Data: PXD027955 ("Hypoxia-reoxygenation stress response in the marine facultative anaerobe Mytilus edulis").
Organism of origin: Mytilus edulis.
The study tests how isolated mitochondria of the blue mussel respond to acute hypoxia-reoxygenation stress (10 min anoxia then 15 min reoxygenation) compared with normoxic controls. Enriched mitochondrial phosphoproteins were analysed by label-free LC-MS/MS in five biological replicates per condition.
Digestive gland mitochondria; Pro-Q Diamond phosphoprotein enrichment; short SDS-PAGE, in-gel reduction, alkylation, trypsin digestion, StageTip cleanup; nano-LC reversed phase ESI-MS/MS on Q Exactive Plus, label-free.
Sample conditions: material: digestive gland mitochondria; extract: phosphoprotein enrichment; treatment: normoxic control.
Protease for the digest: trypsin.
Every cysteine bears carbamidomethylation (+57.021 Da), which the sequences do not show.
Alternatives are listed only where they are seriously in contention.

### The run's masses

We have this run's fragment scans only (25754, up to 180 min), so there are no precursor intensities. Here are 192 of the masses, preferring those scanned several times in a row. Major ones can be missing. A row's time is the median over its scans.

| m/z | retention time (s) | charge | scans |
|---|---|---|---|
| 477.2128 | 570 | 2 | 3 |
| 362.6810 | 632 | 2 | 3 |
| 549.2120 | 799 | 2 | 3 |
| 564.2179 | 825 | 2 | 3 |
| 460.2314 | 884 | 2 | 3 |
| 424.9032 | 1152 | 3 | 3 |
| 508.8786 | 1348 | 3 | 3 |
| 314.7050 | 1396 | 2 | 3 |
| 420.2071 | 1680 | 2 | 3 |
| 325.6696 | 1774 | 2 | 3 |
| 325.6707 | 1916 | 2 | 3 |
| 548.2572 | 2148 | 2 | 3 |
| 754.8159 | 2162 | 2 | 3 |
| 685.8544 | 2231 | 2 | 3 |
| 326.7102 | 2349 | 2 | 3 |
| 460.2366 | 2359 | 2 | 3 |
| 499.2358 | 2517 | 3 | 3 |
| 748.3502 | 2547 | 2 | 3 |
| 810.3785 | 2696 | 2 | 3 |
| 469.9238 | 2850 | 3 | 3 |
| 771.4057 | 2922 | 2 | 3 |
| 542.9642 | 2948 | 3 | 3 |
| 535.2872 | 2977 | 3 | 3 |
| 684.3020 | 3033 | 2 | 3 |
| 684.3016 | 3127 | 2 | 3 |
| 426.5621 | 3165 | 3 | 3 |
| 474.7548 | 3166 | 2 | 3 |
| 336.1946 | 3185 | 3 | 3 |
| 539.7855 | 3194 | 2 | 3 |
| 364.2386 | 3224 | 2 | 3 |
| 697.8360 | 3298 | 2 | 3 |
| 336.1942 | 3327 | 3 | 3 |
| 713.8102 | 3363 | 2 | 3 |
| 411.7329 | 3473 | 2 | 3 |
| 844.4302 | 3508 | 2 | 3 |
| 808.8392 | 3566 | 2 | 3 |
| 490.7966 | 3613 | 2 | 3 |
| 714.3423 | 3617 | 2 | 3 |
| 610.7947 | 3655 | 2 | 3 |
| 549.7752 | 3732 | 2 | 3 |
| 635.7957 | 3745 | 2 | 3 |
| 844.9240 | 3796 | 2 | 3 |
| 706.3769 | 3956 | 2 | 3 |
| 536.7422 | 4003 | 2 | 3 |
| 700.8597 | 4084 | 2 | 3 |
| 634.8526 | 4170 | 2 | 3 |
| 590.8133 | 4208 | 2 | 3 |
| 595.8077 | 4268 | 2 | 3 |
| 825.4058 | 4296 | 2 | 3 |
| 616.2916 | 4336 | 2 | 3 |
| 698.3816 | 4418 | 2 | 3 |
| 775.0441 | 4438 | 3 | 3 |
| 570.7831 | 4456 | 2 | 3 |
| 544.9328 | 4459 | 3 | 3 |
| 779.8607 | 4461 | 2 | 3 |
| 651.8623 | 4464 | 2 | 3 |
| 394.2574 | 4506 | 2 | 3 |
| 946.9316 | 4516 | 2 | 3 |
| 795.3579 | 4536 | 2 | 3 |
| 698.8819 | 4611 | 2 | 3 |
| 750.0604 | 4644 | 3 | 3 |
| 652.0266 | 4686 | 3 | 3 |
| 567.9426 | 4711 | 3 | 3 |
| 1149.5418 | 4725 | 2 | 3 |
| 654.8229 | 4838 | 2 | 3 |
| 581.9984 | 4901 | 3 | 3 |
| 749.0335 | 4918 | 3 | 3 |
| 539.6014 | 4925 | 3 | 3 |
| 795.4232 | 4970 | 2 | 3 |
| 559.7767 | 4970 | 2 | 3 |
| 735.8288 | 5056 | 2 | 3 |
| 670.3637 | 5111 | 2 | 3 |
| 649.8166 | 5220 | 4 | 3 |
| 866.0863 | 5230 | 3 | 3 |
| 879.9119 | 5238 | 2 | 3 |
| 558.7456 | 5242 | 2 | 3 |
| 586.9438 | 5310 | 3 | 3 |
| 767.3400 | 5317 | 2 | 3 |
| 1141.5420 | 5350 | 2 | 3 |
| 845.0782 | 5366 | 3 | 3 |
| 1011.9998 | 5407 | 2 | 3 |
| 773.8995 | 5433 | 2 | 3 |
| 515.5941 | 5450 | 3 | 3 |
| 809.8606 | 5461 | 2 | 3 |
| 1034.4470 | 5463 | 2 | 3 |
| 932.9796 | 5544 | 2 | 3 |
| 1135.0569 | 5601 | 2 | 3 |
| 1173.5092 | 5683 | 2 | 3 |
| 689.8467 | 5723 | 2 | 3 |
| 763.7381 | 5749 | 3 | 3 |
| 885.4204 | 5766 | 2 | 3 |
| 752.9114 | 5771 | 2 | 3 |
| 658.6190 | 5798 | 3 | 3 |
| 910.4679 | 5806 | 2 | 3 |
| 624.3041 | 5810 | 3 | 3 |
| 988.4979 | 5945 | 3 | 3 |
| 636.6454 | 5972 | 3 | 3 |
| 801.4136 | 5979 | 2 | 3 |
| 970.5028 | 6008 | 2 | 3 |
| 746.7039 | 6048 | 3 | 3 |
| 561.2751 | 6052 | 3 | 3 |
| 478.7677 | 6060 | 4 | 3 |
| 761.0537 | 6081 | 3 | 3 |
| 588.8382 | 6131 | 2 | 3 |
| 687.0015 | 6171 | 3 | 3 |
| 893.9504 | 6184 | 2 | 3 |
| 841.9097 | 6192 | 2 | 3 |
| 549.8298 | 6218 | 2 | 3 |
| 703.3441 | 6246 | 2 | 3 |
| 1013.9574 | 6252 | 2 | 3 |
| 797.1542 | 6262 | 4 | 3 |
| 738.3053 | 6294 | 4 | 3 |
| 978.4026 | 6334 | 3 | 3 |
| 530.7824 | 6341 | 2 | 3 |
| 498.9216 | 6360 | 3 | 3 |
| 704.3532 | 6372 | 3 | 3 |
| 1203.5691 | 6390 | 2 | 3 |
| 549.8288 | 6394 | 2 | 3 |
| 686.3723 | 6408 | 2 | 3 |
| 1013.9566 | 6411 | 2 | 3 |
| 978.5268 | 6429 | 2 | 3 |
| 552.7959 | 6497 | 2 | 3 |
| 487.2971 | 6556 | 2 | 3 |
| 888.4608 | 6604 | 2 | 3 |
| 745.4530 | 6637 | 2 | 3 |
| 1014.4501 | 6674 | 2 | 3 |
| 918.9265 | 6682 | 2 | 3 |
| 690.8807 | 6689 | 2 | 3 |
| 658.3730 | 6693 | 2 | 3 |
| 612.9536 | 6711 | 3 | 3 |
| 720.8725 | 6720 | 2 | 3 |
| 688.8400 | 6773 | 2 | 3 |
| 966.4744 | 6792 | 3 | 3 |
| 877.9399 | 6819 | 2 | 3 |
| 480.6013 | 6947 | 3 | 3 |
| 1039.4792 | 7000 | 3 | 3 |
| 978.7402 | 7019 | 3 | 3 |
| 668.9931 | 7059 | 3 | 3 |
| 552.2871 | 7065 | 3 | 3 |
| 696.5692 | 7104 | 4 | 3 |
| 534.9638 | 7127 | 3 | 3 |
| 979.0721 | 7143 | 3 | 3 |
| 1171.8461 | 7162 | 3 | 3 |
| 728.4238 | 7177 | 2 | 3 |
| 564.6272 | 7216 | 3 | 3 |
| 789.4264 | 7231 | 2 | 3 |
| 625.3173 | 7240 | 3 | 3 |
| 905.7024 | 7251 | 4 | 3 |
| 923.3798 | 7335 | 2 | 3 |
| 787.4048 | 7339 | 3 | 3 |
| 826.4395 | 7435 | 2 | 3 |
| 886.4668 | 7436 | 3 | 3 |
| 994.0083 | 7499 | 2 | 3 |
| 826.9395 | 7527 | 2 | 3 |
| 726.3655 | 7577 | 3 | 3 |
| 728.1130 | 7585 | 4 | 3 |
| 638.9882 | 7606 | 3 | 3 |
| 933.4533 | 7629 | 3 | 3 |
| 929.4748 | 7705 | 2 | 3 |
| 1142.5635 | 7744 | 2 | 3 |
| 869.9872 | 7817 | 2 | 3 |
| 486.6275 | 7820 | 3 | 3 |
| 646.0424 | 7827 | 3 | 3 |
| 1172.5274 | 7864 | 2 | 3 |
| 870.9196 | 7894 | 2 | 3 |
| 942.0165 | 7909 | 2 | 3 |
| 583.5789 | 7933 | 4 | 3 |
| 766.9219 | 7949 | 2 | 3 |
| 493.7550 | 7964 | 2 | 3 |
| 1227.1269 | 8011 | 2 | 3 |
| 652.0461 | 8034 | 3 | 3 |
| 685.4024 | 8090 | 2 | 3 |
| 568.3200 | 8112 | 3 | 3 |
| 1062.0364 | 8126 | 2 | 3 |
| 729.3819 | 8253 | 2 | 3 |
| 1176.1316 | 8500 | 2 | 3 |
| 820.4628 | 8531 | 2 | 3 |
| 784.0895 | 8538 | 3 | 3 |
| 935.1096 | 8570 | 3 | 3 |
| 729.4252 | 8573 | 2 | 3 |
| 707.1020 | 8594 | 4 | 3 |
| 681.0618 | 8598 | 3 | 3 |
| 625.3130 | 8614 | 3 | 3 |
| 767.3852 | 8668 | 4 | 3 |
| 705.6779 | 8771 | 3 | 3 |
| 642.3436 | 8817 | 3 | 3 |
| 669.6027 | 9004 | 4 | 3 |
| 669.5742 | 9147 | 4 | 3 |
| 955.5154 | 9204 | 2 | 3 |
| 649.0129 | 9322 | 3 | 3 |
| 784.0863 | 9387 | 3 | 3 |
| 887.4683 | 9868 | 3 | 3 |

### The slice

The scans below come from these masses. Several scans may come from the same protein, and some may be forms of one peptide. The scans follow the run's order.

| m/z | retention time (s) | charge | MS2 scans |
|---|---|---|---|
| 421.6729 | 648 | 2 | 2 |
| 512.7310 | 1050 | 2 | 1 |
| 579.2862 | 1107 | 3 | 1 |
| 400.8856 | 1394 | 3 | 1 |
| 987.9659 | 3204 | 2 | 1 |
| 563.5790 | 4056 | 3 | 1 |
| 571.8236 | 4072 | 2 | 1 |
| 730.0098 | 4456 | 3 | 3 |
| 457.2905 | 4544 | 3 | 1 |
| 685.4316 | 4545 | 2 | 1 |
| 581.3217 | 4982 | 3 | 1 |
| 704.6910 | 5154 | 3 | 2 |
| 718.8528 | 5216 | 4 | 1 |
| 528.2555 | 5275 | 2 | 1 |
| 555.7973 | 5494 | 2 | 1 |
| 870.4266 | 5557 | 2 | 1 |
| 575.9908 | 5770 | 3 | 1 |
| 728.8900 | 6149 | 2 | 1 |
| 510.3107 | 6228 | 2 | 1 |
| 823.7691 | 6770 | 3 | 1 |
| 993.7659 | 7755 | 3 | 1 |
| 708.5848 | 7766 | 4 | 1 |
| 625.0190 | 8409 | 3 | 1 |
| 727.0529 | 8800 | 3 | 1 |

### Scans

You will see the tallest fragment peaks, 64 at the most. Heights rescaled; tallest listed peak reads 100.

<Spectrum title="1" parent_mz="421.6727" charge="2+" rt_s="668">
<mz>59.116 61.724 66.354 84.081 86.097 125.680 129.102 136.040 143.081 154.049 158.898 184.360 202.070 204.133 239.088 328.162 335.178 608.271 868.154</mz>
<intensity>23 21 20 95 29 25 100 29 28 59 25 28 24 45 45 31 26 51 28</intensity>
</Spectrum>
Fragment annotation:
- immonium K-NH3, 84.08
- y1-H2O, 129.10
- y2, 204.13
- y3, 335.18
- y6, 608.27
Plausible peptides:
1. SM[Oxidation]SDAMGK, probability 90%
Source protein: ATP citrate synthase (MEDL_46335, A0A8S3TIU1)

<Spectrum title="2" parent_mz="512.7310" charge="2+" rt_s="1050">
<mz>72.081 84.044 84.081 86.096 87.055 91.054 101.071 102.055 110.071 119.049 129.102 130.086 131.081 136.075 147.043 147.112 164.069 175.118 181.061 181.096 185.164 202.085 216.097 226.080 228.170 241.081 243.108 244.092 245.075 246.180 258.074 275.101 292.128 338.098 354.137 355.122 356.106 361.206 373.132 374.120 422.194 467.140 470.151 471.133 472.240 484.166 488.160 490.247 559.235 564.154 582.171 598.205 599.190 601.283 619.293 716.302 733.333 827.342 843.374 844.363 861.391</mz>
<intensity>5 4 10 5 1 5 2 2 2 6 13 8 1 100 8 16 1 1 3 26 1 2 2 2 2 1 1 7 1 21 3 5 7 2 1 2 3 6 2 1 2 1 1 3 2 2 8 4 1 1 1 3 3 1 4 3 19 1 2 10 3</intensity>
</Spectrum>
Fragment annotation:
- immonium V, 72.08
- immonium E-H2O, 84.04
- immonium K-NH3, 84.08
- immonium N, 87.06
- immonium Q, 101.07
- immonium E, 102.06
- y1-H2O, 129.10
- y1-NH3, 130.09
- immonium Y, 136.08
- y1, 147.11
- int NE-CO, 216.10
- int NE-H2O, 226.08
- y2-H2O, 228.17
- int QN, 243.11
- int NE, 244.09
- int ED, 245.08
- y2, 246.18
- b2-NH3, 275.10
- b2, 292.13
- int NEE-H2O, 355.12
- int EED-H2O, 356.11
- y3, 361.21
- int NEE, 373.13
- int EED, 374.12
- y7-H2O^2, 422.19
- y4-H2O, 472.24
- int NEED, 488.16
- y4, 490.25
- y5-H2O, 601.28
- y5, 619.29
- y6-NH3, 716.30
- y6, 733.33
- y7-H2O, 843.37
- y7-NH3, 844.36
- y7, 861.39
Plausible peptides:
1. YQNEEDVK, probability 99%
Source protein: ATP citrate synthase (MEDL_46335, A0A8S3TIU1)

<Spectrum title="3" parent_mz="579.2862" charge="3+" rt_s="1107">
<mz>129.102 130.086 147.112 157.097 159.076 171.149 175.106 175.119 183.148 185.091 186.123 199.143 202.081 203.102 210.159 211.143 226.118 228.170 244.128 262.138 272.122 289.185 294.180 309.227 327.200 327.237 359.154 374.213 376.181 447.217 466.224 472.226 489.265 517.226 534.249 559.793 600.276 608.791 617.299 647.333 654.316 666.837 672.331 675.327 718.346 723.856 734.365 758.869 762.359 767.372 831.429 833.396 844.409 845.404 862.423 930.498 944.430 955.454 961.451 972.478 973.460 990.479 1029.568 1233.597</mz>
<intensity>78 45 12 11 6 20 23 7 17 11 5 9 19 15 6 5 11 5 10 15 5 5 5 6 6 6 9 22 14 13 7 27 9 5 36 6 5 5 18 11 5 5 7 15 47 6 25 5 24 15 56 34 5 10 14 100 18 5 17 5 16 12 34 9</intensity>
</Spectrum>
Fragment annotation:
- y1-H2O, 129.10
- y1-NH3, 130.09
- y1, 147.11
- a2, 175.11
- b2-H2O, 185.09
- b2, 203.10
- y2-H2O, 244.13
- y2, 262.14
- b3-H2O, 272.12
- y3-NH3, 359.15
- y3, 376.18
- y4, 447.22
- y5-NH3, 517.23
- y5, 534.25
- y10^2, 559.79
- y11-NH3^2, 608.79
- y11^2, 617.30
- y6, 647.33
- y12^2, 666.84
- y13^2, 723.86
- y7, 734.37
- y14-NH3^2, 758.87
- y14^2, 767.37
- y8-H2O, 844.41
- y8, 862.42
- y9-H2O, 972.48
- y9-NH3, 973.46
- y9, 990.48
- y11, 1233.60
Plausible peptides:
1. TTSNVDKQQSLSANDK, probability 99%
Source protein: DLG1 (MEDL_20733, A0A8S3RHZ5)

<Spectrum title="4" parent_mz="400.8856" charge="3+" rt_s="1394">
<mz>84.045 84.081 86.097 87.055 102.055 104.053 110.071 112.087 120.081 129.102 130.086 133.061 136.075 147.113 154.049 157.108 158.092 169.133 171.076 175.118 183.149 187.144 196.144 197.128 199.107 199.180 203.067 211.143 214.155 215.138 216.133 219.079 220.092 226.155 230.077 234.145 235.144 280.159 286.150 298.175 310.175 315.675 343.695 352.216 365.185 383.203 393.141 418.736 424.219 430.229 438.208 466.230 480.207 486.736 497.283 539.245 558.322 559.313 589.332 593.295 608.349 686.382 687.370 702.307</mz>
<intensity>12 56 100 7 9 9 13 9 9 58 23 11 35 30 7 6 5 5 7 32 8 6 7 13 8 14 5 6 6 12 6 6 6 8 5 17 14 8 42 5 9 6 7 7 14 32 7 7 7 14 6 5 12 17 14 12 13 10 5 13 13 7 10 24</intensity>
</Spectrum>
Fragment annotation:
- immonium E-H2O, 84.05
- immonium K-NH3, 84.08
- immonium L/I, 86.10
- immonium E, 102.06
- immonium M, 104.05
- immonium R-NH3, 112.09
- y1-H2O, 129.10
- y1-NH3, 130.09
- y1, 147.11
- y2-H2O, 216.13
- y2, 234.15
- b2, 286.15
- b6-H2O^2, 352.22
- y3, 365.19
- b3, 383.20
- b7^2, 418.74
- y4, 480.21
- y5, 593.30
- b5, 608.35
Plausible peptides:
1. REPPKIDMSK, probability 99%
Source protein: LRP chaperone MESD,LDLR chaperone boca (MEDL_36422, A0A8S3SQF4)

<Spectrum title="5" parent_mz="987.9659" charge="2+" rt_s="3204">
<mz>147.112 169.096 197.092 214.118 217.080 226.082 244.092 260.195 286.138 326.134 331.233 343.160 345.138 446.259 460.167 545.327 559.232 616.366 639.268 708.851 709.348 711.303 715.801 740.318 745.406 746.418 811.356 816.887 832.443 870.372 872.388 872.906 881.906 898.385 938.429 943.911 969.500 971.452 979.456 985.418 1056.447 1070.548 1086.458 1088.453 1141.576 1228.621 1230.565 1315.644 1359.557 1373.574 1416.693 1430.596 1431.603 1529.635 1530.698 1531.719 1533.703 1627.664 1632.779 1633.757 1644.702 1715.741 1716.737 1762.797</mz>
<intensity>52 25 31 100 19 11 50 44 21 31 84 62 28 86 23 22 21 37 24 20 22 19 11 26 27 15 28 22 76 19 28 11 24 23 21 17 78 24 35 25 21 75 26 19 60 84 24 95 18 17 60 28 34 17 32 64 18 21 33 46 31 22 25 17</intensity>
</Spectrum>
Fragment annotation:
- y1, 147.11
- b2-NH3, 197.09
- b2, 214.12
- int TD, 217.08
- int NE-H2O, 226.08
- int NE, 244.09
- y2, 260.20
- int AVD, 286.14
- b3-NH3, 326.13
- y3, 331.23
- b3, 343.16
- int NET, 345.14
- y4, 446.26
- int NETD, 460.17
- y5, 545.33
- b5, 559.23
- y6, 616.37
- y14^2, 708.85
- y14^2 13C, 709.35
- b14^2, 715.80
- y7, 745.41
- y16^2, 816.89
- y8, 832.44
- y17-NH3^2, 872.91
- y18^2, 938.43
- y9, 969.50
- parent-NH3^2, 979.46
- y10, 1070.55
- y11, 1141.58
- y12, 1228.62
- y13, 1315.64
- b13, 1359.56
- y14, 1416.69
- b14, 1430.60
- b14 13C, 1431.60
- y15, 1531.72
- b16-NH3, 1627.66
- y16, 1632.78
- b16, 1644.70
- b17, 1715.74
- b17 13C, 1716.74
Plausible peptides:
1. VNETDTSSATHSEAVDALK, probability 99%
Source protein: DLG1 (MEDL_20733, A0A8S3RHZ5)

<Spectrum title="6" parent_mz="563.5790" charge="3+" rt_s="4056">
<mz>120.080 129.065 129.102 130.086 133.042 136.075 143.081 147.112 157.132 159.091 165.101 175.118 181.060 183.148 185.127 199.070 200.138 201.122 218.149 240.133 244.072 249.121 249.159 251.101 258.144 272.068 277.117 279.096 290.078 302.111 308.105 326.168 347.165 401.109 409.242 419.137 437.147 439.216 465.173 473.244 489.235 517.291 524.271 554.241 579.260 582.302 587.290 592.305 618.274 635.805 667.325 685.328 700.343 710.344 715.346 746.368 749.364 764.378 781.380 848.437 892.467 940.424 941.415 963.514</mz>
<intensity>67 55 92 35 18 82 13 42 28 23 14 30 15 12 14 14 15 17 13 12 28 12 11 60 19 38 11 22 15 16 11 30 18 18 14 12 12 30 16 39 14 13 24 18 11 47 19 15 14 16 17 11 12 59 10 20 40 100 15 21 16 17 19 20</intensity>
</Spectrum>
Fragment annotation:
- immonium F, 120.08
- y1-H2O, 129.10
- y1-NH3, 130.09
- immonium C(cam), 133.04
- immonium Y, 136.08
- y1, 147.11
- y2-H2O, 258.14
- b2-H2O, 272.07
- b2, 290.08
- int PLD, 326.17
- b3-H2O, 401.11
- int CEF-H2O, 419.14
- int CEF, 437.15
- y3, 439.22
- int PLDY, 489.24
- y4, 554.24
- int PLDYE, 618.27
- y10^2, 635.81
- y5, 667.33
- y6-H2O, 746.37
- y6, 764.38
- y7, 892.47
- y8, 963.51
Plausible peptides:
1. ECEFCAKPLDYEK, probability 99%
Source protein: 5-aminolevulinate synthase (MEDL_19875, A0A8S3RG06)

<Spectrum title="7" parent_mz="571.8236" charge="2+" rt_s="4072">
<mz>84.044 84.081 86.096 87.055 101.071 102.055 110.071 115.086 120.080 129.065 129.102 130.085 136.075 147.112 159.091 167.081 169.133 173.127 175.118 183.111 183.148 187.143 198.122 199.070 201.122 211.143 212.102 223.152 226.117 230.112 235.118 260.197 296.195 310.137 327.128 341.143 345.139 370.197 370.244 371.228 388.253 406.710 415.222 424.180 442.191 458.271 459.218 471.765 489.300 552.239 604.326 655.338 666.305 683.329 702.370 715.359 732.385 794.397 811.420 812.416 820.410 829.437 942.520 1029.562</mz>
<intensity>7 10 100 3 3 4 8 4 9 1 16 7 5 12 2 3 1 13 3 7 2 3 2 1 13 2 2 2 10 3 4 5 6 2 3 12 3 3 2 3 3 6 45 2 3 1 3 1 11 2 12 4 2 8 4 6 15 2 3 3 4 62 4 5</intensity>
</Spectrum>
Fragment annotation:
- immonium Q-NH3, 84.04
- immonium K-NH3, 84.08
- immonium L/I, 86.10
- immonium Q, 101.07
- y1-H2O, 129.10
- y1-NH3, 130.09
- y1, 147.11
- a2, 173.13
- b2-H2O, 183.11
- int LP-CO, 183.15
- int PQ-CO, 198.12
- b2, 201.12
- int LP, 211.14
- int TQ-H2O, 212.10
- int PQ, 226.12
- int TQ, 230.11
- y2, 260.20
- b3-H2O, 296.20
- int QDT-H2O, 327.13
- int PQD, 341.14
- int QDT, 345.14
- y3-H2O, 370.24
- y3-NH3, 371.23
- y3, 388.25
- y7-NH3^2, 406.71
- y7^2, 415.22
- int PQDT, 442.19
- y8^2, 471.77
- y4, 489.30
- y5, 604.33
- int PQDTQL, 683.33
- y6-NH3, 715.36
- y6, 732.39
- y7-H2O, 811.42
- y7-NH3, 812.42
- y7, 829.44
- y8, 942.52
Plausible peptides:
1. LSLPQDTQLK, probability 99%
Source protein: DLG1 (MEDL_20733, A0A8S3RHZ5)

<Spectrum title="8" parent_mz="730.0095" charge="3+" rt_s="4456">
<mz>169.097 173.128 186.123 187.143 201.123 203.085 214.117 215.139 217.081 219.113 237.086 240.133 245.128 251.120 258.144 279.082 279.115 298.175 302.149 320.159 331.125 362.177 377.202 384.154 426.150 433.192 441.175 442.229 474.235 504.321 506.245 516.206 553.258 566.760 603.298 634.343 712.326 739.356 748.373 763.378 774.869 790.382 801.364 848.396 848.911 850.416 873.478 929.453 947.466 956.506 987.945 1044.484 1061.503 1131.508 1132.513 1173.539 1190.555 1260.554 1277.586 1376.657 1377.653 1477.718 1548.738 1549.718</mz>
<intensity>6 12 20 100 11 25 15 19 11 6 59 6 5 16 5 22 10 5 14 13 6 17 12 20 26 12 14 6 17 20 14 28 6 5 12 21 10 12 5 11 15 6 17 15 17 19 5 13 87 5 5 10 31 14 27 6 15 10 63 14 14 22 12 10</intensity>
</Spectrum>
Fragment annotation:
- int TV-CO, 173.13
- a2, 187.14
- int TV, 201.12
- b2, 215.14
- int SE, 217.08
- int FA, 219.11
- int MF-CO, 251.12
- y2-H2O, 258.14
- int M[Oxidation]M, 279.08
- int MF, 279.12
- b3-CH4SO, 298.18
- int FAT-H2O, 302.15
- int FAT, 320.16
- int SEN, 331.13
- b3, 362.18
- y3, 377.20
- int M[Oxidation]MF, 426.15
- int PSEK, 442.23
- y8^2, 474.24
- y4, 506.25
- y5, 634.34
- y13^2, 739.36
- b7-CH4SO, 748.37
- y6, 763.38
- y14^2, 774.87
- y15^2, 848.40
- y7, 850.42
- y8-H2O, 929.45
- y8, 947.47
- y9-NH3, 1044.48
- y9, 1061.50
- y10-NH3, 1173.54
- y10, 1190.56
- y11-NH3, 1260.55
- y11, 1277.59
- y12, 1376.66
- y12 13C, 1377.65
- y13, 1477.72
- y14, 1548.74
Plausible peptides:
1. TLM[Oxidation]MFATVSENPSEKETEK, probability 90%
2. TLMM[Oxidation]FATVSENPSEKETEK, probability 10%
The doubt is over which residue is modified.
Source protein: LRP chaperone MESD,LDLR chaperone boca (MEDL_36422, A0A8S3SQF4)

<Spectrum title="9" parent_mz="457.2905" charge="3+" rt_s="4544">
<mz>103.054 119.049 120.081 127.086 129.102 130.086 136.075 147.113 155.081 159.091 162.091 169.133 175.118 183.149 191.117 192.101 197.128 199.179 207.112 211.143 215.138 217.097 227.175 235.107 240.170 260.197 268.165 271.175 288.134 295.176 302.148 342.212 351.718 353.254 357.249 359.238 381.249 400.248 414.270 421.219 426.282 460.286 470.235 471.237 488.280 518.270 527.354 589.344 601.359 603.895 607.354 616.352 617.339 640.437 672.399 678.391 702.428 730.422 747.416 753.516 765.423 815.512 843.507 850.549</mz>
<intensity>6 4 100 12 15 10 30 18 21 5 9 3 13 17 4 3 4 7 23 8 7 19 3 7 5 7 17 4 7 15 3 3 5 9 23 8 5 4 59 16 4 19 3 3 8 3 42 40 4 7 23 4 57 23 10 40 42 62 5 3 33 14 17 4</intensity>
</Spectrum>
Fragment annotation:
- y1-H2O, 129.10
- y1-NH3, 130.09
- immonium Y, 136.08
- y1, 147.11
- y2, 260.20
- int LGP, 268.17
- y3, 357.25
- int ILGP, 381.25
- y4, 414.27
- b3, 421.22
- b4, 518.27
- y5, 527.35
- a5, 589.34
- y11^2, 603.90
- b5, 617.34
- y6, 640.44
- a6, 702.43
- b6, 730.42
- y7, 753.52
- a7, 815.51
- b7, 843.51
Plausible peptides:
1. YTRPVIILGPLK, probability 99%
Source protein: DLG1 (MEDL_20733, A0A8S3RHZ5)
Another precursor seems to contribute: FSAFTALR (2+, m/z 456.75): y1 175.12, b2 235.11, y3 359.24, y4 460.29, y5 607.35, y6 678.39, y7 765.42

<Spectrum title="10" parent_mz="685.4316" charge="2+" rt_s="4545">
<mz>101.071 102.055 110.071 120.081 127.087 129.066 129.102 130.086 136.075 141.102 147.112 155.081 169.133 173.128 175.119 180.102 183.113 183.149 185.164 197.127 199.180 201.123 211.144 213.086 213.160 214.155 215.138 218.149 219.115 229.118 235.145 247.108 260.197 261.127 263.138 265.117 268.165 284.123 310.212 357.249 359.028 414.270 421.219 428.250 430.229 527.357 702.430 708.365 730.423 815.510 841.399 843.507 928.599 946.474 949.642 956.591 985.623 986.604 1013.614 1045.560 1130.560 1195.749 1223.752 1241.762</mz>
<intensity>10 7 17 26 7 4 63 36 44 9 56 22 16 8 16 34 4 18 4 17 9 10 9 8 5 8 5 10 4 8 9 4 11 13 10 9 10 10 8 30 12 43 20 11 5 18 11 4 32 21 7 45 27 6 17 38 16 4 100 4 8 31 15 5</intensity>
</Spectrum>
Same neutral mass as scan 9, in a different charge state and at about the same time. The peaks in common include scan 9's b3, b6, b7, y1, y2, y3, y4 and y5.
Fragment annotation:
- int GP-CO, 127.09
- y1-H2O, 129.10
- y1-NH3, 130.09
- immonium Y, 136.08
- y1, 147.11
- int GP, 155.08
- int PV-CO, 169.13
- int PL-CO, 183.15
- int VI-CO, 185.16
- int PV, 197.13
- int PL, 211.14
- int VI, 213.16
- b2-H2O, 247.11
- y2, 260.20
- b2, 265.12
- int LGP, 268.17
- int PVI, 310.21
- y3, 357.25
- y4, 414.27
- b3, 421.22
- y5, 527.36
- a6, 702.43
- b6, 730.42
- a7, 815.51
- b7, 843.51
- a8, 928.60
- y9, 949.64
- b8, 956.59
- a9, 985.62
- b9, 1013.61
- a11, 1195.75
- b11, 1223.75
Plausible peptides:
1. YTRPVIILGPLK, probability 99%
Source protein: DLG1 (MEDL_20733, A0A8S3RHZ5)

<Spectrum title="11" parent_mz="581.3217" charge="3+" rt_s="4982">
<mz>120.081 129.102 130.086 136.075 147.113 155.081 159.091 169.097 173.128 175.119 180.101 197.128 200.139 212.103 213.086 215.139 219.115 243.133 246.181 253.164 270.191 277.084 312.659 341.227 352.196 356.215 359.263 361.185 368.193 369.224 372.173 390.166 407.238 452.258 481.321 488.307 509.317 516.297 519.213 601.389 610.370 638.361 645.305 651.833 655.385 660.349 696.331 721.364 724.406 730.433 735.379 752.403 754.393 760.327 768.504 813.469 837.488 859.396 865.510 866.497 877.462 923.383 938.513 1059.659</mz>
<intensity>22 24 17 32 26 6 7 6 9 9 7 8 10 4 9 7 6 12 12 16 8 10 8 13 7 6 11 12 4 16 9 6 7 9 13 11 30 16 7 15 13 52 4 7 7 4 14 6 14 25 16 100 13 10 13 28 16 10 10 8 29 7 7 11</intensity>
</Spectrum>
Fragment annotation:
- y1-H2O, 129.10
- y1-NH3, 130.09
- y1, 147.11
- int AP, 169.10
- int EL-CO, 215.14
- int EL, 243.13
- y2, 246.18
- b2-NH3, 253.16
- b2, 270.19
- int M[Oxidation]E, 277.08
- b3, 341.23
- int LEL, 356.22
- y3, 359.26
- b7-NH3^2, 368.19
- int ELE, 372.17
- int IM[Oxidation]E, 390.17
- a5, 481.32
- y4, 488.31
- b5, 509.32
- int M[Oxidation]ELE, 519.21
- y5, 601.39
- a6, 610.37
- b6, 638.36
- a7, 724.41
- y6, 730.43
- b7-NH3, 735.38
- b7, 752.40
- y7-CH4SO, 813.47
- y7, 877.46
Plausible peptides:
1. LRAPAENIM[Oxidation]ELELVK, probability 99%
Source protein: DLG1 (MEDL_20733, A0A8S3RHZ5)

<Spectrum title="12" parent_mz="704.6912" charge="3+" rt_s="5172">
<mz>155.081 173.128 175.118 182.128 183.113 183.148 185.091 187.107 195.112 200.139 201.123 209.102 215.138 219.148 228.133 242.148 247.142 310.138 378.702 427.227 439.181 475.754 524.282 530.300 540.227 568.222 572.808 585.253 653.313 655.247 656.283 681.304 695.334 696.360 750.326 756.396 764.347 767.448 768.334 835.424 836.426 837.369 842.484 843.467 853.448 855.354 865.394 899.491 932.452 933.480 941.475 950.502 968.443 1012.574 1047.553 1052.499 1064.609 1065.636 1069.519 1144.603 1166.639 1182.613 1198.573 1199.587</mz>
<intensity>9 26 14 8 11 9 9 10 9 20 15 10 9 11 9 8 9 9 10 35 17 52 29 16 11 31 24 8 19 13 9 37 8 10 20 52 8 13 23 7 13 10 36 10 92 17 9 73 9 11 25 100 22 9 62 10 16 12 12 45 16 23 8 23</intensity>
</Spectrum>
Fragment annotation:
- a2, 173.13
- y1, 175.12
- b2-H2O, 183.11
- int SP, 185.09
- int VS, 187.11
- int PP, 195.11
- b2, 201.12
- int LQ, 242.15
- int PPD, 310.14
- y6^2, 378.70
- y7^2, 427.23
- int PPDE, 439.18
- y8^2, 475.75
- y9^2, 524.28
- y4, 530.30
- int PPDEE, 568.22
- y10^2, 572.81
- int PPDEEL, 681.30
- y6, 756.40
- y7-NH3, 836.43
- y7, 853.45
- y8-NH3, 933.48
- y8, 950.50
- b9, 968.44
- y9, 1047.55
- y10, 1144.60
Plausible peptides:
1. TVSPPDEELPPPPPELQNR, probability 90%
Source protein: DLG1 (MEDL_20733, A0A8S3RHZ5)

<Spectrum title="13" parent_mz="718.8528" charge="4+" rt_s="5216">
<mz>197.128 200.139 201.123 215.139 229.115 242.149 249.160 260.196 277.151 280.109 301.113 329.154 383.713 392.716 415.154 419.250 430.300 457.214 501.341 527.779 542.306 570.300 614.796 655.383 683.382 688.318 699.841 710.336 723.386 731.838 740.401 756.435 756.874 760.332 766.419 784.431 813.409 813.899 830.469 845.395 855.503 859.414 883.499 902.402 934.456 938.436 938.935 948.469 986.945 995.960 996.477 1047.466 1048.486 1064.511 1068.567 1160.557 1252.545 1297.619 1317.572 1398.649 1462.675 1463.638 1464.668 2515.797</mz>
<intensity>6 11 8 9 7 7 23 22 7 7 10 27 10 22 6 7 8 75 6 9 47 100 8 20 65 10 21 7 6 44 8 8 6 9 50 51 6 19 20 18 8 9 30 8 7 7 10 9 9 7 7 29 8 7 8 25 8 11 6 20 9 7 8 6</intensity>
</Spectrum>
Fragment annotation:
- int LT-H2O, 197.13
- int TV, 201.12
- int LT, 215.14
- b4^2, 229.12
- int QI, 242.15
- y2, 260.20
- int GDQ, 301.11
- b3, 329.15
- b7-H2O^2, 383.71
- b7^2, 392.72
- int NGEN, 415.15
- y4, 430.30
- b4, 457.21
- y5, 501.34
- b10^2, 527.78
- a5, 542.31
- b5, 570.30
- y11^2, 614.80
- a6, 655.38
- b6, 683.38
- y12^2, 688.32
- y13-CH4SO^2, 699.84
- y13^2, 731.84
- a7, 756.44
- b7-H2O, 766.42
- b7, 784.43
- b15-H2O^2, 813.90
- y8, 830.47
- y15^2, 845.40
- a8, 855.50
- b8, 883.50
- y17^2, 938.44
- y17^2 13C, 938.94
- y18-NH3^2, 986.95
- y10, 1068.57
- y13, 1462.68
Plausible peptides:
1. RGDQILTVNGENISM[Oxidation]CTHEEAAGILK, probability 99%
Source protein: DLG1 (MEDL_20733, A0A8S3RHZ5)

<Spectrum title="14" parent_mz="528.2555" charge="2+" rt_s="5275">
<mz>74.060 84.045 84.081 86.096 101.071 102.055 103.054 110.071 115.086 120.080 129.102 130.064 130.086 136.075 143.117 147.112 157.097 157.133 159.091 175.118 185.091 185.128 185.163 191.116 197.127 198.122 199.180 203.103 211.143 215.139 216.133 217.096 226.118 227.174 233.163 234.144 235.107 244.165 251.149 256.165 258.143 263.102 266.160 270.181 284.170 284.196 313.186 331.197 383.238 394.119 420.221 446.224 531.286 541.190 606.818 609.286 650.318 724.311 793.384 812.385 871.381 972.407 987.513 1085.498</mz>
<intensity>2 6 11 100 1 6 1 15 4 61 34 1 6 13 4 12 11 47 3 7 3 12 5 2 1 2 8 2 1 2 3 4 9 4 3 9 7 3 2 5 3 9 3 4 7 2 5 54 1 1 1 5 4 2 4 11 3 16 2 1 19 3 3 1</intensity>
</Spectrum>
Fragment annotation:
- immonium K-NH3, 84.08
- immonium L/I, 86.10
- immonium F, 120.08
- y1-H2O, 129.10
- y1-NH3, 130.09
- immonium Y, 136.08
- y1, 147.11
- int PS-CO, 157.10
- a2, 157.13
- int PS, 185.09
- b2, 185.13
- y2-H2O, 216.13
- y2, 234.14
- int FD-CO, 235.11
- int FD, 263.10
- y3-H2O, 313.19
- y3, 331.20
- y4, 446.22
- int FDYD, 541.19
- y5, 609.29
- y6, 724.31
- y7, 871.38
Plausible peptides:
1. ALFDYDPSK, probability 99%
Source protein: DLG1 (MEDL_20733, A0A8S3RHZ5)

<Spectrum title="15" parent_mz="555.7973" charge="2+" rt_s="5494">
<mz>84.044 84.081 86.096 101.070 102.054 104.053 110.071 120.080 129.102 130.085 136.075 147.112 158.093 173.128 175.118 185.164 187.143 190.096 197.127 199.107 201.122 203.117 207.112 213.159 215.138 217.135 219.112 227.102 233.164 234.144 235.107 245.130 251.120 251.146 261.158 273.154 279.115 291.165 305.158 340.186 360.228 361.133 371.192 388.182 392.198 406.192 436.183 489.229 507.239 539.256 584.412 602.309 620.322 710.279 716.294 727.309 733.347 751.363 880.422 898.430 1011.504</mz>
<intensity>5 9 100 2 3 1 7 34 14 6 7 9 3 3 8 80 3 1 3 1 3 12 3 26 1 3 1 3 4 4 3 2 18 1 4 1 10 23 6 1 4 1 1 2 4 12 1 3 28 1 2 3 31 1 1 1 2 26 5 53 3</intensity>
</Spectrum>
Fragment annotation:
- immonium K-NH3, 84.08
- immonium L/I, 86.10
- immonium M, 104.05
- immonium F, 120.08
- y1-H2O, 129.10
- y1-NH3, 130.09
- y1, 147.11
- a2, 185.16
- int LT-CO, 187.14
- int LT-H2O, 197.13
- b2, 213.16
- int LT, 215.14
- int ML-CO, 217.14
- int IF-CO, 233.16
- y2, 234.14
- int ML, 245.13
- int FM-CO, 251.12
- int IF, 261.16
- y3-H2O, 273.15
- int FM, 279.12
- y3, 291.17
- b3, 360.23
- int TDGS, 361.13
- y4-H2O, 388.18
- int IFM, 392.20
- y4, 406.19
- y5-H2O, 489.23
- y5, 507.24
- y6-H2O, 602.31
- y6, 620.32
- y7-H2O, 733.35
- y7, 751.36
- y8-H2O, 880.42
- y8, 898.43
Plausible peptides:
1. VIFMLTDGSK, probability 99%
Source protein: LRP chaperone MESD,LDLR chaperone boca (MEDL_36422, A0A8S3SQF4)

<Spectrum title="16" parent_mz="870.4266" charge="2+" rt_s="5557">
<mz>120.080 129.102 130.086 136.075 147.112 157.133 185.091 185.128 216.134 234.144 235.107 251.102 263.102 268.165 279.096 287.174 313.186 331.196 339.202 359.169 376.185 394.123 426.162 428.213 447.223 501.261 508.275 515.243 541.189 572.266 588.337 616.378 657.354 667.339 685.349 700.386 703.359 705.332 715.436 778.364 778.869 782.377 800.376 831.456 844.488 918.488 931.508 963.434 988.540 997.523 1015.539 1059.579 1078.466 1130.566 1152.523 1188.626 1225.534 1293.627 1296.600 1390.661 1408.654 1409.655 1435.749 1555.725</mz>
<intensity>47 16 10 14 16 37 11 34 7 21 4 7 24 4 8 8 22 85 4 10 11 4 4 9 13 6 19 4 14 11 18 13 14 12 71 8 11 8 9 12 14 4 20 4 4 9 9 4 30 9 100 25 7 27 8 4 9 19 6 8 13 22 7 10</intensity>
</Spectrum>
Compared with scan 14, this peptide measures about 684.34 Da heavier. The peaks in common include that scan's b2, y1, y2 and y3. Moved by the same mass: that scan's y4 to 1130.57 (y11 here), y5 to 1293.63 (y12 here), y6 to 1408.65 (y13 here), y7 to 1555.73 (y14 here).
Fragment annotation:
- immonium F, 120.08
- y1-H2O, 129.10
- y1-NH3, 130.09
- immonium Y, 136.08
- y1, 147.11
- a2, 157.13
- int PS, 185.09
- b2, 185.13
- y2-H2O, 216.13
- y2, 234.14
- int FD-CO, 235.11
- int DY-CO, 251.10
- int FD, 263.10
- int GLP, 268.17
- int DY, 279.10
- y3-H2O, 313.19
- y3, 331.20
- int LFD, 376.19
- int DYD, 394.12
- int FDY, 426.16
- int DPSK, 428.21
- b4, 447.22
- y10^2, 508.28
- int PSKDS, 515.24
- int FDYD, 541.19
- int PSKDSG, 572.27
- y6, 588.34
- y7-H2O, 685.35
- y7, 703.36
- b13^2, 705.33
- y14^2, 778.36
- y14^2 13C, 778.87
- y8, 831.46
- y9, 918.49
- y10-H2O, 997.52
- y10, 1015.54
- y11, 1130.57
- b10, 1152.52
- y12, 1293.63
- y13, 1408.65
- b13, 1409.66
- y14, 1555.73
Plausible peptides:
1. ALFDYDPSKDSGLPSK, probability 99%
Source protein: DLG1 (MEDL_20733, A0A8S3RHZ5)

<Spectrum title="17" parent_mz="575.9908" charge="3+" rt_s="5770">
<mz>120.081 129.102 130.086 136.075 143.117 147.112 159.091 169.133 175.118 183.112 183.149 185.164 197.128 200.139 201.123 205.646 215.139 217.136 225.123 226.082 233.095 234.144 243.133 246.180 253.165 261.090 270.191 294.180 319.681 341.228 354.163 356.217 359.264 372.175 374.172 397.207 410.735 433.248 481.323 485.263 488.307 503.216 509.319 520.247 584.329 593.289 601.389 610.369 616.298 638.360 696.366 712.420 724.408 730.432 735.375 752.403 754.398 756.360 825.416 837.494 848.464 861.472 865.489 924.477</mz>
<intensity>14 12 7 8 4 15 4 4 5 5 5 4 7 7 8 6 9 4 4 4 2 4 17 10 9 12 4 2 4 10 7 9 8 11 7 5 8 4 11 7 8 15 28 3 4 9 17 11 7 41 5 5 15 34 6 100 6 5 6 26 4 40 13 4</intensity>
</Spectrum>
Against scan 11, this peptide measures about 15.99 Da lighter. The peaks in common include scan 11's b6, b7, y1, y2, y3, y4, y5 and y6. Moved by the same mass: that scan's y7 to 861.47.
Fragment annotation:
- y1-H2O, 129.10
- y1-NH3, 130.09
- y1, 147.11
- int EL-CO, 215.14
- int EL-H2O, 225.12
- int ME-CO, 233.10
- int EL, 243.13
- y2, 246.18
- b2-NH3, 253.17
- int ME, 261.09
- b2, 270.19
- b6^2, 319.68
- b3, 341.23
- int ELE-H2O, 354.16
- int LEL, 356.22
- y3, 359.26
- int ELE, 372.18
- int IME, 374.17
- b8^2, 433.25
- a5, 481.32
- y4, 488.31
- int MELE, 503.22
- b5, 509.32
- y5, 601.39
- a6, 610.37
- b6, 638.36
- y6-H2O, 712.42
- a7, 724.41
- y6, 730.43
- b7-NH3, 735.38
- b7, 752.40
- a8, 837.49
- b8-NH3, 848.46
- y7, 861.47
- b8, 865.49
Plausible peptides:
1. LRAPAENIMELELVK, probability 99%
Source protein: DLG1 (MEDL_20733, A0A8S3RHZ5)

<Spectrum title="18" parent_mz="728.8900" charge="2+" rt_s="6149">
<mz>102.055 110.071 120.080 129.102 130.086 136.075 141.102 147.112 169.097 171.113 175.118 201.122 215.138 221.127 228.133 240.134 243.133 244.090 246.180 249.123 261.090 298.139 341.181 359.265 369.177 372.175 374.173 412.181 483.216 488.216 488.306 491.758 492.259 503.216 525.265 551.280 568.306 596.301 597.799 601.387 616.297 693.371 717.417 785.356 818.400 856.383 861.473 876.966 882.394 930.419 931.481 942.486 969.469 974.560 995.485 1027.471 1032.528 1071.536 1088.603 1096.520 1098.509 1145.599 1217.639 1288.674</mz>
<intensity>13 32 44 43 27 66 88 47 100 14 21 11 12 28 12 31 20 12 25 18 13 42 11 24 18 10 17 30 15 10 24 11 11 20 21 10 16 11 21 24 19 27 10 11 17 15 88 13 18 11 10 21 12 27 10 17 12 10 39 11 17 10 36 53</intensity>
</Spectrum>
Against scan 17, this peptide measures about 269.19 Da lighter. Recurring here: that scan's y1, y2, y3, y4, y5 and y7. Shifted by that mass: scan 17's b5 to 240.13 (b3 here), b6 to 369.18 (b4 here), b7 to 483.22 (b5 here), b8 to 596.30 (b6 here).
Fragment annotation:
- immonium E, 102.06
- y1-H2O, 129.10
- y1-NH3, 130.09
- a2, 141.10
- y1, 147.11
- b2, 169.10
- int EL-CO, 215.14
- int NI, 228.13
- b3, 240.13
- int EL, 243.13
- int EN, 244.09
- y2, 246.18
- int ME, 261.09
- int PAE, 298.14
- a4, 341.18
- y3, 359.27
- b4, 369.18
- int ELE, 372.18
- int IME, 374.17
- int PAEN, 412.18
- b5, 483.22
- int ENIM, 488.22
- y4, 488.31
- int MELE, 503.22
- int PAENI, 525.27
- a6, 568.31
- b6, 596.30
- y5, 601.39
- y12^2, 693.37
- b8, 856.38
- y7, 861.47
- b9, 969.47
- y8, 974.56
- y9, 1088.60
- b10, 1098.51
- y10, 1217.64
- y11, 1288.67
Plausible peptides:
1. APAENIMELELVK, probability 99%
Source protein: DLG1 (MEDL_20733, A0A8S3RHZ5)

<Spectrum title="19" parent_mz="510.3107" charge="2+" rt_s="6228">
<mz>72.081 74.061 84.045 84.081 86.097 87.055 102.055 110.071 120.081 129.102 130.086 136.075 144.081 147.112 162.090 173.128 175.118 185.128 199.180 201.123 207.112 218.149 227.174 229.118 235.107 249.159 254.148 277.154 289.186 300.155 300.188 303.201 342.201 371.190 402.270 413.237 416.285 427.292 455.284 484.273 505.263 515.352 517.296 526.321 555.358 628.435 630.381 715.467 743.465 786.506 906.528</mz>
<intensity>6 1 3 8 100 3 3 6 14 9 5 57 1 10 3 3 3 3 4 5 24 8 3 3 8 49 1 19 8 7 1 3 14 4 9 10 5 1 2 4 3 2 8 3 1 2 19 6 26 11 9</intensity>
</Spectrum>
Fragment annotation:
- immonium K-NH3, 84.08
- immonium L/I, 86.10
- y1-H2O, 129.10
- y1-NH3, 130.09
- immonium Y, 136.08
- y1, 147.11
- int LA, 185.13
- int IL-CO, 199.18
- y2-NH3, 201.12
- y2, 218.15
- int IL, 227.17
- int LD, 229.12
- a2, 249.16
- b2, 277.15
- y3, 289.19
- int DLA, 300.16
- int ILD, 342.20
- int DLAA, 371.19
- y4, 402.27
- int LDLA, 413.24
- int ILDL, 455.28
- int YILD, 505.26
- y5, 517.30
- y6, 630.38
- y7, 743.47
- y8, 906.53
Plausible peptides:
1. IYILDLAAK, probability 99%
Source protein: ATP citrate synthase (MEDL_46335, A0A8S3TIU1)

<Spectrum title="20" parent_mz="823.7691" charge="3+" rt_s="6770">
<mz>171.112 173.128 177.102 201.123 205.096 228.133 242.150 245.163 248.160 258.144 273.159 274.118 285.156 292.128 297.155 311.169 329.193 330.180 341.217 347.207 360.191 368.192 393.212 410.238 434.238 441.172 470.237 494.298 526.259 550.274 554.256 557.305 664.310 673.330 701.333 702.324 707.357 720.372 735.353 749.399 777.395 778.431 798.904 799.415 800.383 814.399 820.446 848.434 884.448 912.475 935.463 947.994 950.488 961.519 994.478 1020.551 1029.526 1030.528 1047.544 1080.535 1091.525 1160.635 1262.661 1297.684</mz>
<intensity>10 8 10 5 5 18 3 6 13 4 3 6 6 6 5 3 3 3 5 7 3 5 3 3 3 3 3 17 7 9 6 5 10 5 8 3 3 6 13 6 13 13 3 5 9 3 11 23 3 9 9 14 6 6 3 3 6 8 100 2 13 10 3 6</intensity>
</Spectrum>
Fragment annotation:
- b2, 171.11
- int SI-CO, 173.13
- int GF-CO, 177.10
- int SI, 201.12
- int GF, 205.10
- b3, 228.13
- int IAG, 242.15
- y2, 248.16
- int GFS-H2O, 274.12
- int IGN, 285.16
- int GFS, 292.13
- int PGDNG, 441.17
- y4, 494.30
- int PGDNGI, 554.26
- b6-H2O, 557.31
- y7, 778.43
- y15^2, 798.90
- y18^2, 912.48
- y19^2, 947.99
- y9, 950.49
- y10-H2O, 1029.53
- y10-NH3, 1030.53
- y10, 1047.54
- y11, 1160.64
- y12, 1297.68
Plausible peptides:
1. GLGFSIAGGIGNQHIPGDNGIFVTK, probability 99%
Source protein: DLG1 (MEDL_20733, A0A8S3RHZ5)

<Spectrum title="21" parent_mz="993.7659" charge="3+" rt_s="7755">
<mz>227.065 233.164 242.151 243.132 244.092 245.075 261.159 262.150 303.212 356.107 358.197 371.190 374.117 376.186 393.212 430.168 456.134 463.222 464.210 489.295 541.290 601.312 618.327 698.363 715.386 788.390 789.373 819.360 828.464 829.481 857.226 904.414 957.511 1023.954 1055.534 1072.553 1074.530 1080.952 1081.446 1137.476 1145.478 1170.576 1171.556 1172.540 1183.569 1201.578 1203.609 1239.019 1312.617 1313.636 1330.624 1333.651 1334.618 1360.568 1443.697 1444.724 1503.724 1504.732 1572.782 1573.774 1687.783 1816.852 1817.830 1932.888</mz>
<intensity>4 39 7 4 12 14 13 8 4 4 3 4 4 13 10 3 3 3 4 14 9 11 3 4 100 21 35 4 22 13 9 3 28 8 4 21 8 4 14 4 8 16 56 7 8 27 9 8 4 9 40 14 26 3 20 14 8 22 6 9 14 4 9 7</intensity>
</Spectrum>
Fragment annotation:
- int ED-H2O, 227.07
- a2, 233.16
- int EL, 243.13
- int DQ, 244.09
- int ED, 245.08
- b2, 261.16
- y2, 303.21
- int EDE-H2O, 356.11
- y5^2, 358.20
- int EDE, 374.12
- b3, 376.19
- int DQW, 430.17
- y3, 489.30
- y4-NH3, 601.31
- y4, 618.33
- y5-NH3, 698.36
- y5, 715.39
- b6, 819.36
- y6, 828.46
- y7, 957.51
- y8-NH3, 1055.53
- y8, 1072.55
- y17^2, 1080.95
- y18^2, 1145.48
- y9-H2O, 1183.57
- y9, 1201.58
- y10-H2O, 1312.62
- y10, 1330.62
- y11, 1443.70
- y12, 1572.78
- y12 13C, 1573.77
- y13, 1687.78
- y14, 1816.85
Plausible peptides:
1. LFDQWEDNDEDELEEDELPEWKR, probability 99%
Source protein: LRP chaperone MESD,LDLR chaperone boca (MEDL_36422, A0A8S3SQF4)

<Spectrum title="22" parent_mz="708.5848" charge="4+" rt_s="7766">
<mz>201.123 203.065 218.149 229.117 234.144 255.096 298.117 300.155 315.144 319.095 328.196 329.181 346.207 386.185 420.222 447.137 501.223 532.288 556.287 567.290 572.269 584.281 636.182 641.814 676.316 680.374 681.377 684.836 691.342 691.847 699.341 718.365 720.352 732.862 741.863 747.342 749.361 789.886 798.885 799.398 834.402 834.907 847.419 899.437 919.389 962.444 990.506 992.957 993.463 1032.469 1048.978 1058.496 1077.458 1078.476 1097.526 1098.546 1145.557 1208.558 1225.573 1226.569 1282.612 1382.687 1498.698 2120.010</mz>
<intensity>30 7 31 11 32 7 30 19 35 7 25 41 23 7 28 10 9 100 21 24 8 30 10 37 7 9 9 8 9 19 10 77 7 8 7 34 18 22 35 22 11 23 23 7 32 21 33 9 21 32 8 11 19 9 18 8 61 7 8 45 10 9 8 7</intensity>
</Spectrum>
Fragment annotation:
- y2-NH3, 201.12
- int SD, 203.07
- y2, 218.15
- int DI, 229.12
- b3, 300.16
- int WQ, 315.14
- y3-H2O, 328.20
- y3-NH3, 329.18
- y3, 346.21
- int SDDE, 447.14
- int WWQ, 501.22
- y4, 532.29
- a5, 556.29
- b5, 584.28
- b11^2, 641.81
- b12^2, 691.34
- y5, 718.37
- b13-H2O^2, 732.86
- b13^2, 741.86
- b6, 747.34
- b14-H2O^2, 789.89
- b14^2, 798.89
- b15^2, 834.40
- y6, 847.42
- b8, 919.39
- y7, 962.44
- b18^2, 992.96
- b18^2 13C, 993.46
- b9, 1032.47
- b19-NH3^2, 1048.98
- y8, 1077.46
- b10, 1145.56
- b11, 1282.61
Plausible peptides:
1. GLEFHYGDILHVTNASDDEWWQAK, probability 99%
Source protein: DLG1 (MEDL_20733, A0A8S3RHZ5)

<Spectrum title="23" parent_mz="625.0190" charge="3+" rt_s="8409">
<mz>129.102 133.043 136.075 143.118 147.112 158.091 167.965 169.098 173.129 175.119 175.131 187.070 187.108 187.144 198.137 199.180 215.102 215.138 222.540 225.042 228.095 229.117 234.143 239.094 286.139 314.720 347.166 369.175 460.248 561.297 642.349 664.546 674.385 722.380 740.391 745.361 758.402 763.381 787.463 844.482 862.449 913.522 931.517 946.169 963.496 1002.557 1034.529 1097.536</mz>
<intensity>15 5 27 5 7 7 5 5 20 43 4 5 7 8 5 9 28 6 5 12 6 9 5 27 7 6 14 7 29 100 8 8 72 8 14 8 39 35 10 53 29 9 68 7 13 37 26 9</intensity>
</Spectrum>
Fragment annotation:
- y1-NH3, 158.09
- int VS-H2O, 169.10
- y1, 175.12
- int VS, 187.11
- int LT-CO, 187.14
- int LT, 215.14
- int DL, 229.12
- int IGD, 286.14
- y3, 347.17
- y4, 460.25
- y5, 561.30
- y6, 674.39
- b8-H2O, 740.39
- b8, 758.40
- y7, 787.46
- y8, 844.48
- y9, 931.52
- y10, 1002.56
Plausible peptides:
1. AGKDLVSSLASGLLTIGDR, probability 99%
Source protein: ATP citrate synthase (MEDL_46335, A0A8S3TIU1)

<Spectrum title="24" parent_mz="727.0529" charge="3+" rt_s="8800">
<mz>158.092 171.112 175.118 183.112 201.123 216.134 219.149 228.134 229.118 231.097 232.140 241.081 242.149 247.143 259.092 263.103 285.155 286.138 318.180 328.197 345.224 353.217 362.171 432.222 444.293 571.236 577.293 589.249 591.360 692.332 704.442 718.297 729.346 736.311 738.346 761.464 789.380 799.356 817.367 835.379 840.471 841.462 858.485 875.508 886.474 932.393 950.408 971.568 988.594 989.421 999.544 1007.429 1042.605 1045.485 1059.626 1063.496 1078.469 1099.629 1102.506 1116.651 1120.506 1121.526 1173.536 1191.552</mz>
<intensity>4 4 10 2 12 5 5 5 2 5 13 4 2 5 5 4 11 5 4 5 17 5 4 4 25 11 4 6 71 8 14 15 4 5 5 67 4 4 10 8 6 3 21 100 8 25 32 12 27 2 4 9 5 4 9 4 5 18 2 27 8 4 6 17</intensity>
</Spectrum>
Fragment annotation:
- y1-NH3, 158.09
- int IG, 171.11
- y1, 175.12
- int DI-CO, 201.12
- int SK, 216.13
- int FV-CO, 219.15
- int LN, 228.13
- int DI, 229.12
- a2, 231.10
- y2, 232.14
- b2-H2O, 241.08
- int IGA, 242.15
- int FV, 247.14
- b2, 259.09
- int DF, 263.10
- int LNG, 285.16
- int DIG, 286.14
- int GLF, 318.18
- y3-NH3, 328.20
- y3, 345.22
- int DFV, 362.17
- int NGLF, 432.22
- y4, 444.29
- b5-H2O, 571.24
- b5, 589.25
- y5, 591.36
- y6, 704.44
- b6-H2O, 718.30
- b14-H2O^2, 729.35
- b6, 736.31
- b14^2, 738.35
- y7, 761.46
- b7-H2O, 817.37
- b7, 835.38
- y8-NH3, 858.49
- y8, 875.51
- b8-H2O, 932.39
- b8, 950.41
- y9-NH3, 971.57
- y9, 988.59
- y10-NH3, 1042.61
- b9-H2O, 1045.49
- y10, 1059.63
- b9, 1063.50
- y11-NH3, 1099.63
- b10-H2O, 1102.51
- y11, 1116.65
- b10, 1120.51
- b11-H2O, 1173.54
- b11, 1191.55
Plausible peptides:
1. EESKDFVDIGALNGLFVLGR, probability 99%
Source protein: ATP citrate synthase (MEDL_46335, A0A8S3TIU1)

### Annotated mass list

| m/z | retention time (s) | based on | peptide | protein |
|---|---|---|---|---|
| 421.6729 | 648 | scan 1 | SM[Oxidation]SDAMGK | ATP citrate synthase (A0A8S3TIU1) |
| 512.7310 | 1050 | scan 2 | YQNEEDVK | ATP citrate synthase (A0A8S3TIU1) |
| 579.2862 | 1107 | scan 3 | TTSNVDKQQSLSANDK | DLG1 (A0A8S3RHZ5) |
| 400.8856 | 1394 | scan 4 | REPPKIDMSK | LRP chaperone MESD,LDLR chaperone boca (A0A8S3SQF4) |
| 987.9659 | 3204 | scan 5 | VNETDTSSATHSEAVDALK | DLG1 (A0A8S3RHZ5) |
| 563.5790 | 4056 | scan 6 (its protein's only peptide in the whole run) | ECEFCAKPLDYEK | 5-aminolevulinate synthase (A0A8S3RG06) (rests on one peptide) |
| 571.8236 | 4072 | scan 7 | LSLPQDTQLK | DLG1 (A0A8S3RHZ5) |
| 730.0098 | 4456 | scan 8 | TLM[Oxidation]MFATVSENPSEKETEK (site uncertain) | LRP chaperone MESD,LDLR chaperone boca (A0A8S3SQF4) |
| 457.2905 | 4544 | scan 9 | YTRPVIILGPLK | DLG1 (A0A8S3RHZ5) |
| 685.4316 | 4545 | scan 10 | YTRPVIILGPLK | DLG1 (A0A8S3RHZ5) |
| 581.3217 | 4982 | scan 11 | LRAPAENIM[Oxidation]ELELVK | DLG1 (A0A8S3RHZ5) |
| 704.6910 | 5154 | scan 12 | TVSPPDEELPPPPPELQNR | DLG1 (A0A8S3RHZ5) |
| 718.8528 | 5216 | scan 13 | RGDQILTVNGENISM[Oxidation]CTHEEAAGILK | DLG1 (A0A8S3RHZ5) |
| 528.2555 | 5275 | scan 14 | ALFDYDPSK | DLG1 (A0A8S3RHZ5) |
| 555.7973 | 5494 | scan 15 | VIFMLTDGSK | LRP chaperone MESD,LDLR chaperone boca (A0A8S3SQF4) |
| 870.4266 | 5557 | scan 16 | ALFDYDPSKDSGLPSK | DLG1 (A0A8S3RHZ5) |
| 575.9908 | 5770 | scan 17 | LRAPAENIMELELVK | DLG1 (A0A8S3RHZ5) |
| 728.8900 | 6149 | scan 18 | APAENIMELELVK | DLG1 (A0A8S3RHZ5) |
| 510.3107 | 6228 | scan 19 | IYILDLAAK | ATP citrate synthase (A0A8S3TIU1) |
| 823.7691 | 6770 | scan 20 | GLGFSIAGGIGNQHIPGDNGIFVTK | DLG1 (A0A8S3RHZ5) |
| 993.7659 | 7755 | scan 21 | LFDQWEDNDEDELEEDELPEWKR | LRP chaperone MESD,LDLR chaperone boca (A0A8S3SQF4) |
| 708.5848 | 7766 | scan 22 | GLEFHYGDILHVTNASDDEWWQAK | DLG1 (A0A8S3RHZ5) |
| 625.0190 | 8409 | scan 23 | AGKDLVSSLASGLLTIGDR | ATP citrate synthase (A0A8S3TIU1) |
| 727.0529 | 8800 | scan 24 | EESKDFVDIGALNGLFVLGR | ATP citrate synthase (A0A8S3TIU1) |

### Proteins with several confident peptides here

- Scans 1, 2, 19, 23 and 24: 5 peptides of ATP citrate synthase (MEDL_46335, A0A8S3TIU1). These scans cover residues 298-306, 631-638, 780-787, 992-1010 and 1098-1117 of its 1161 residues.
- Scans 3, 5, 7, 9, 10, 11, 12, 13, 14, 16, 17, 18, 20 and 22: 12 peptides of DLG1 (MEDL_20733, A0A8S3RHZ5). These scans cover residues 22-31, 97-115, 237-255, 268-282, 286-310, 471-496, 547-586, 623-638 and 695-706 of its 886 residues.
- Scans 4, 8, 15 and 21: 4 peptides of LRP chaperone MESD,LDLR chaperone boca (MEDL_36422, A0A8S3SQF4). These scans cover residues 58-89, 107-125 and 151-160 of its 240 residues.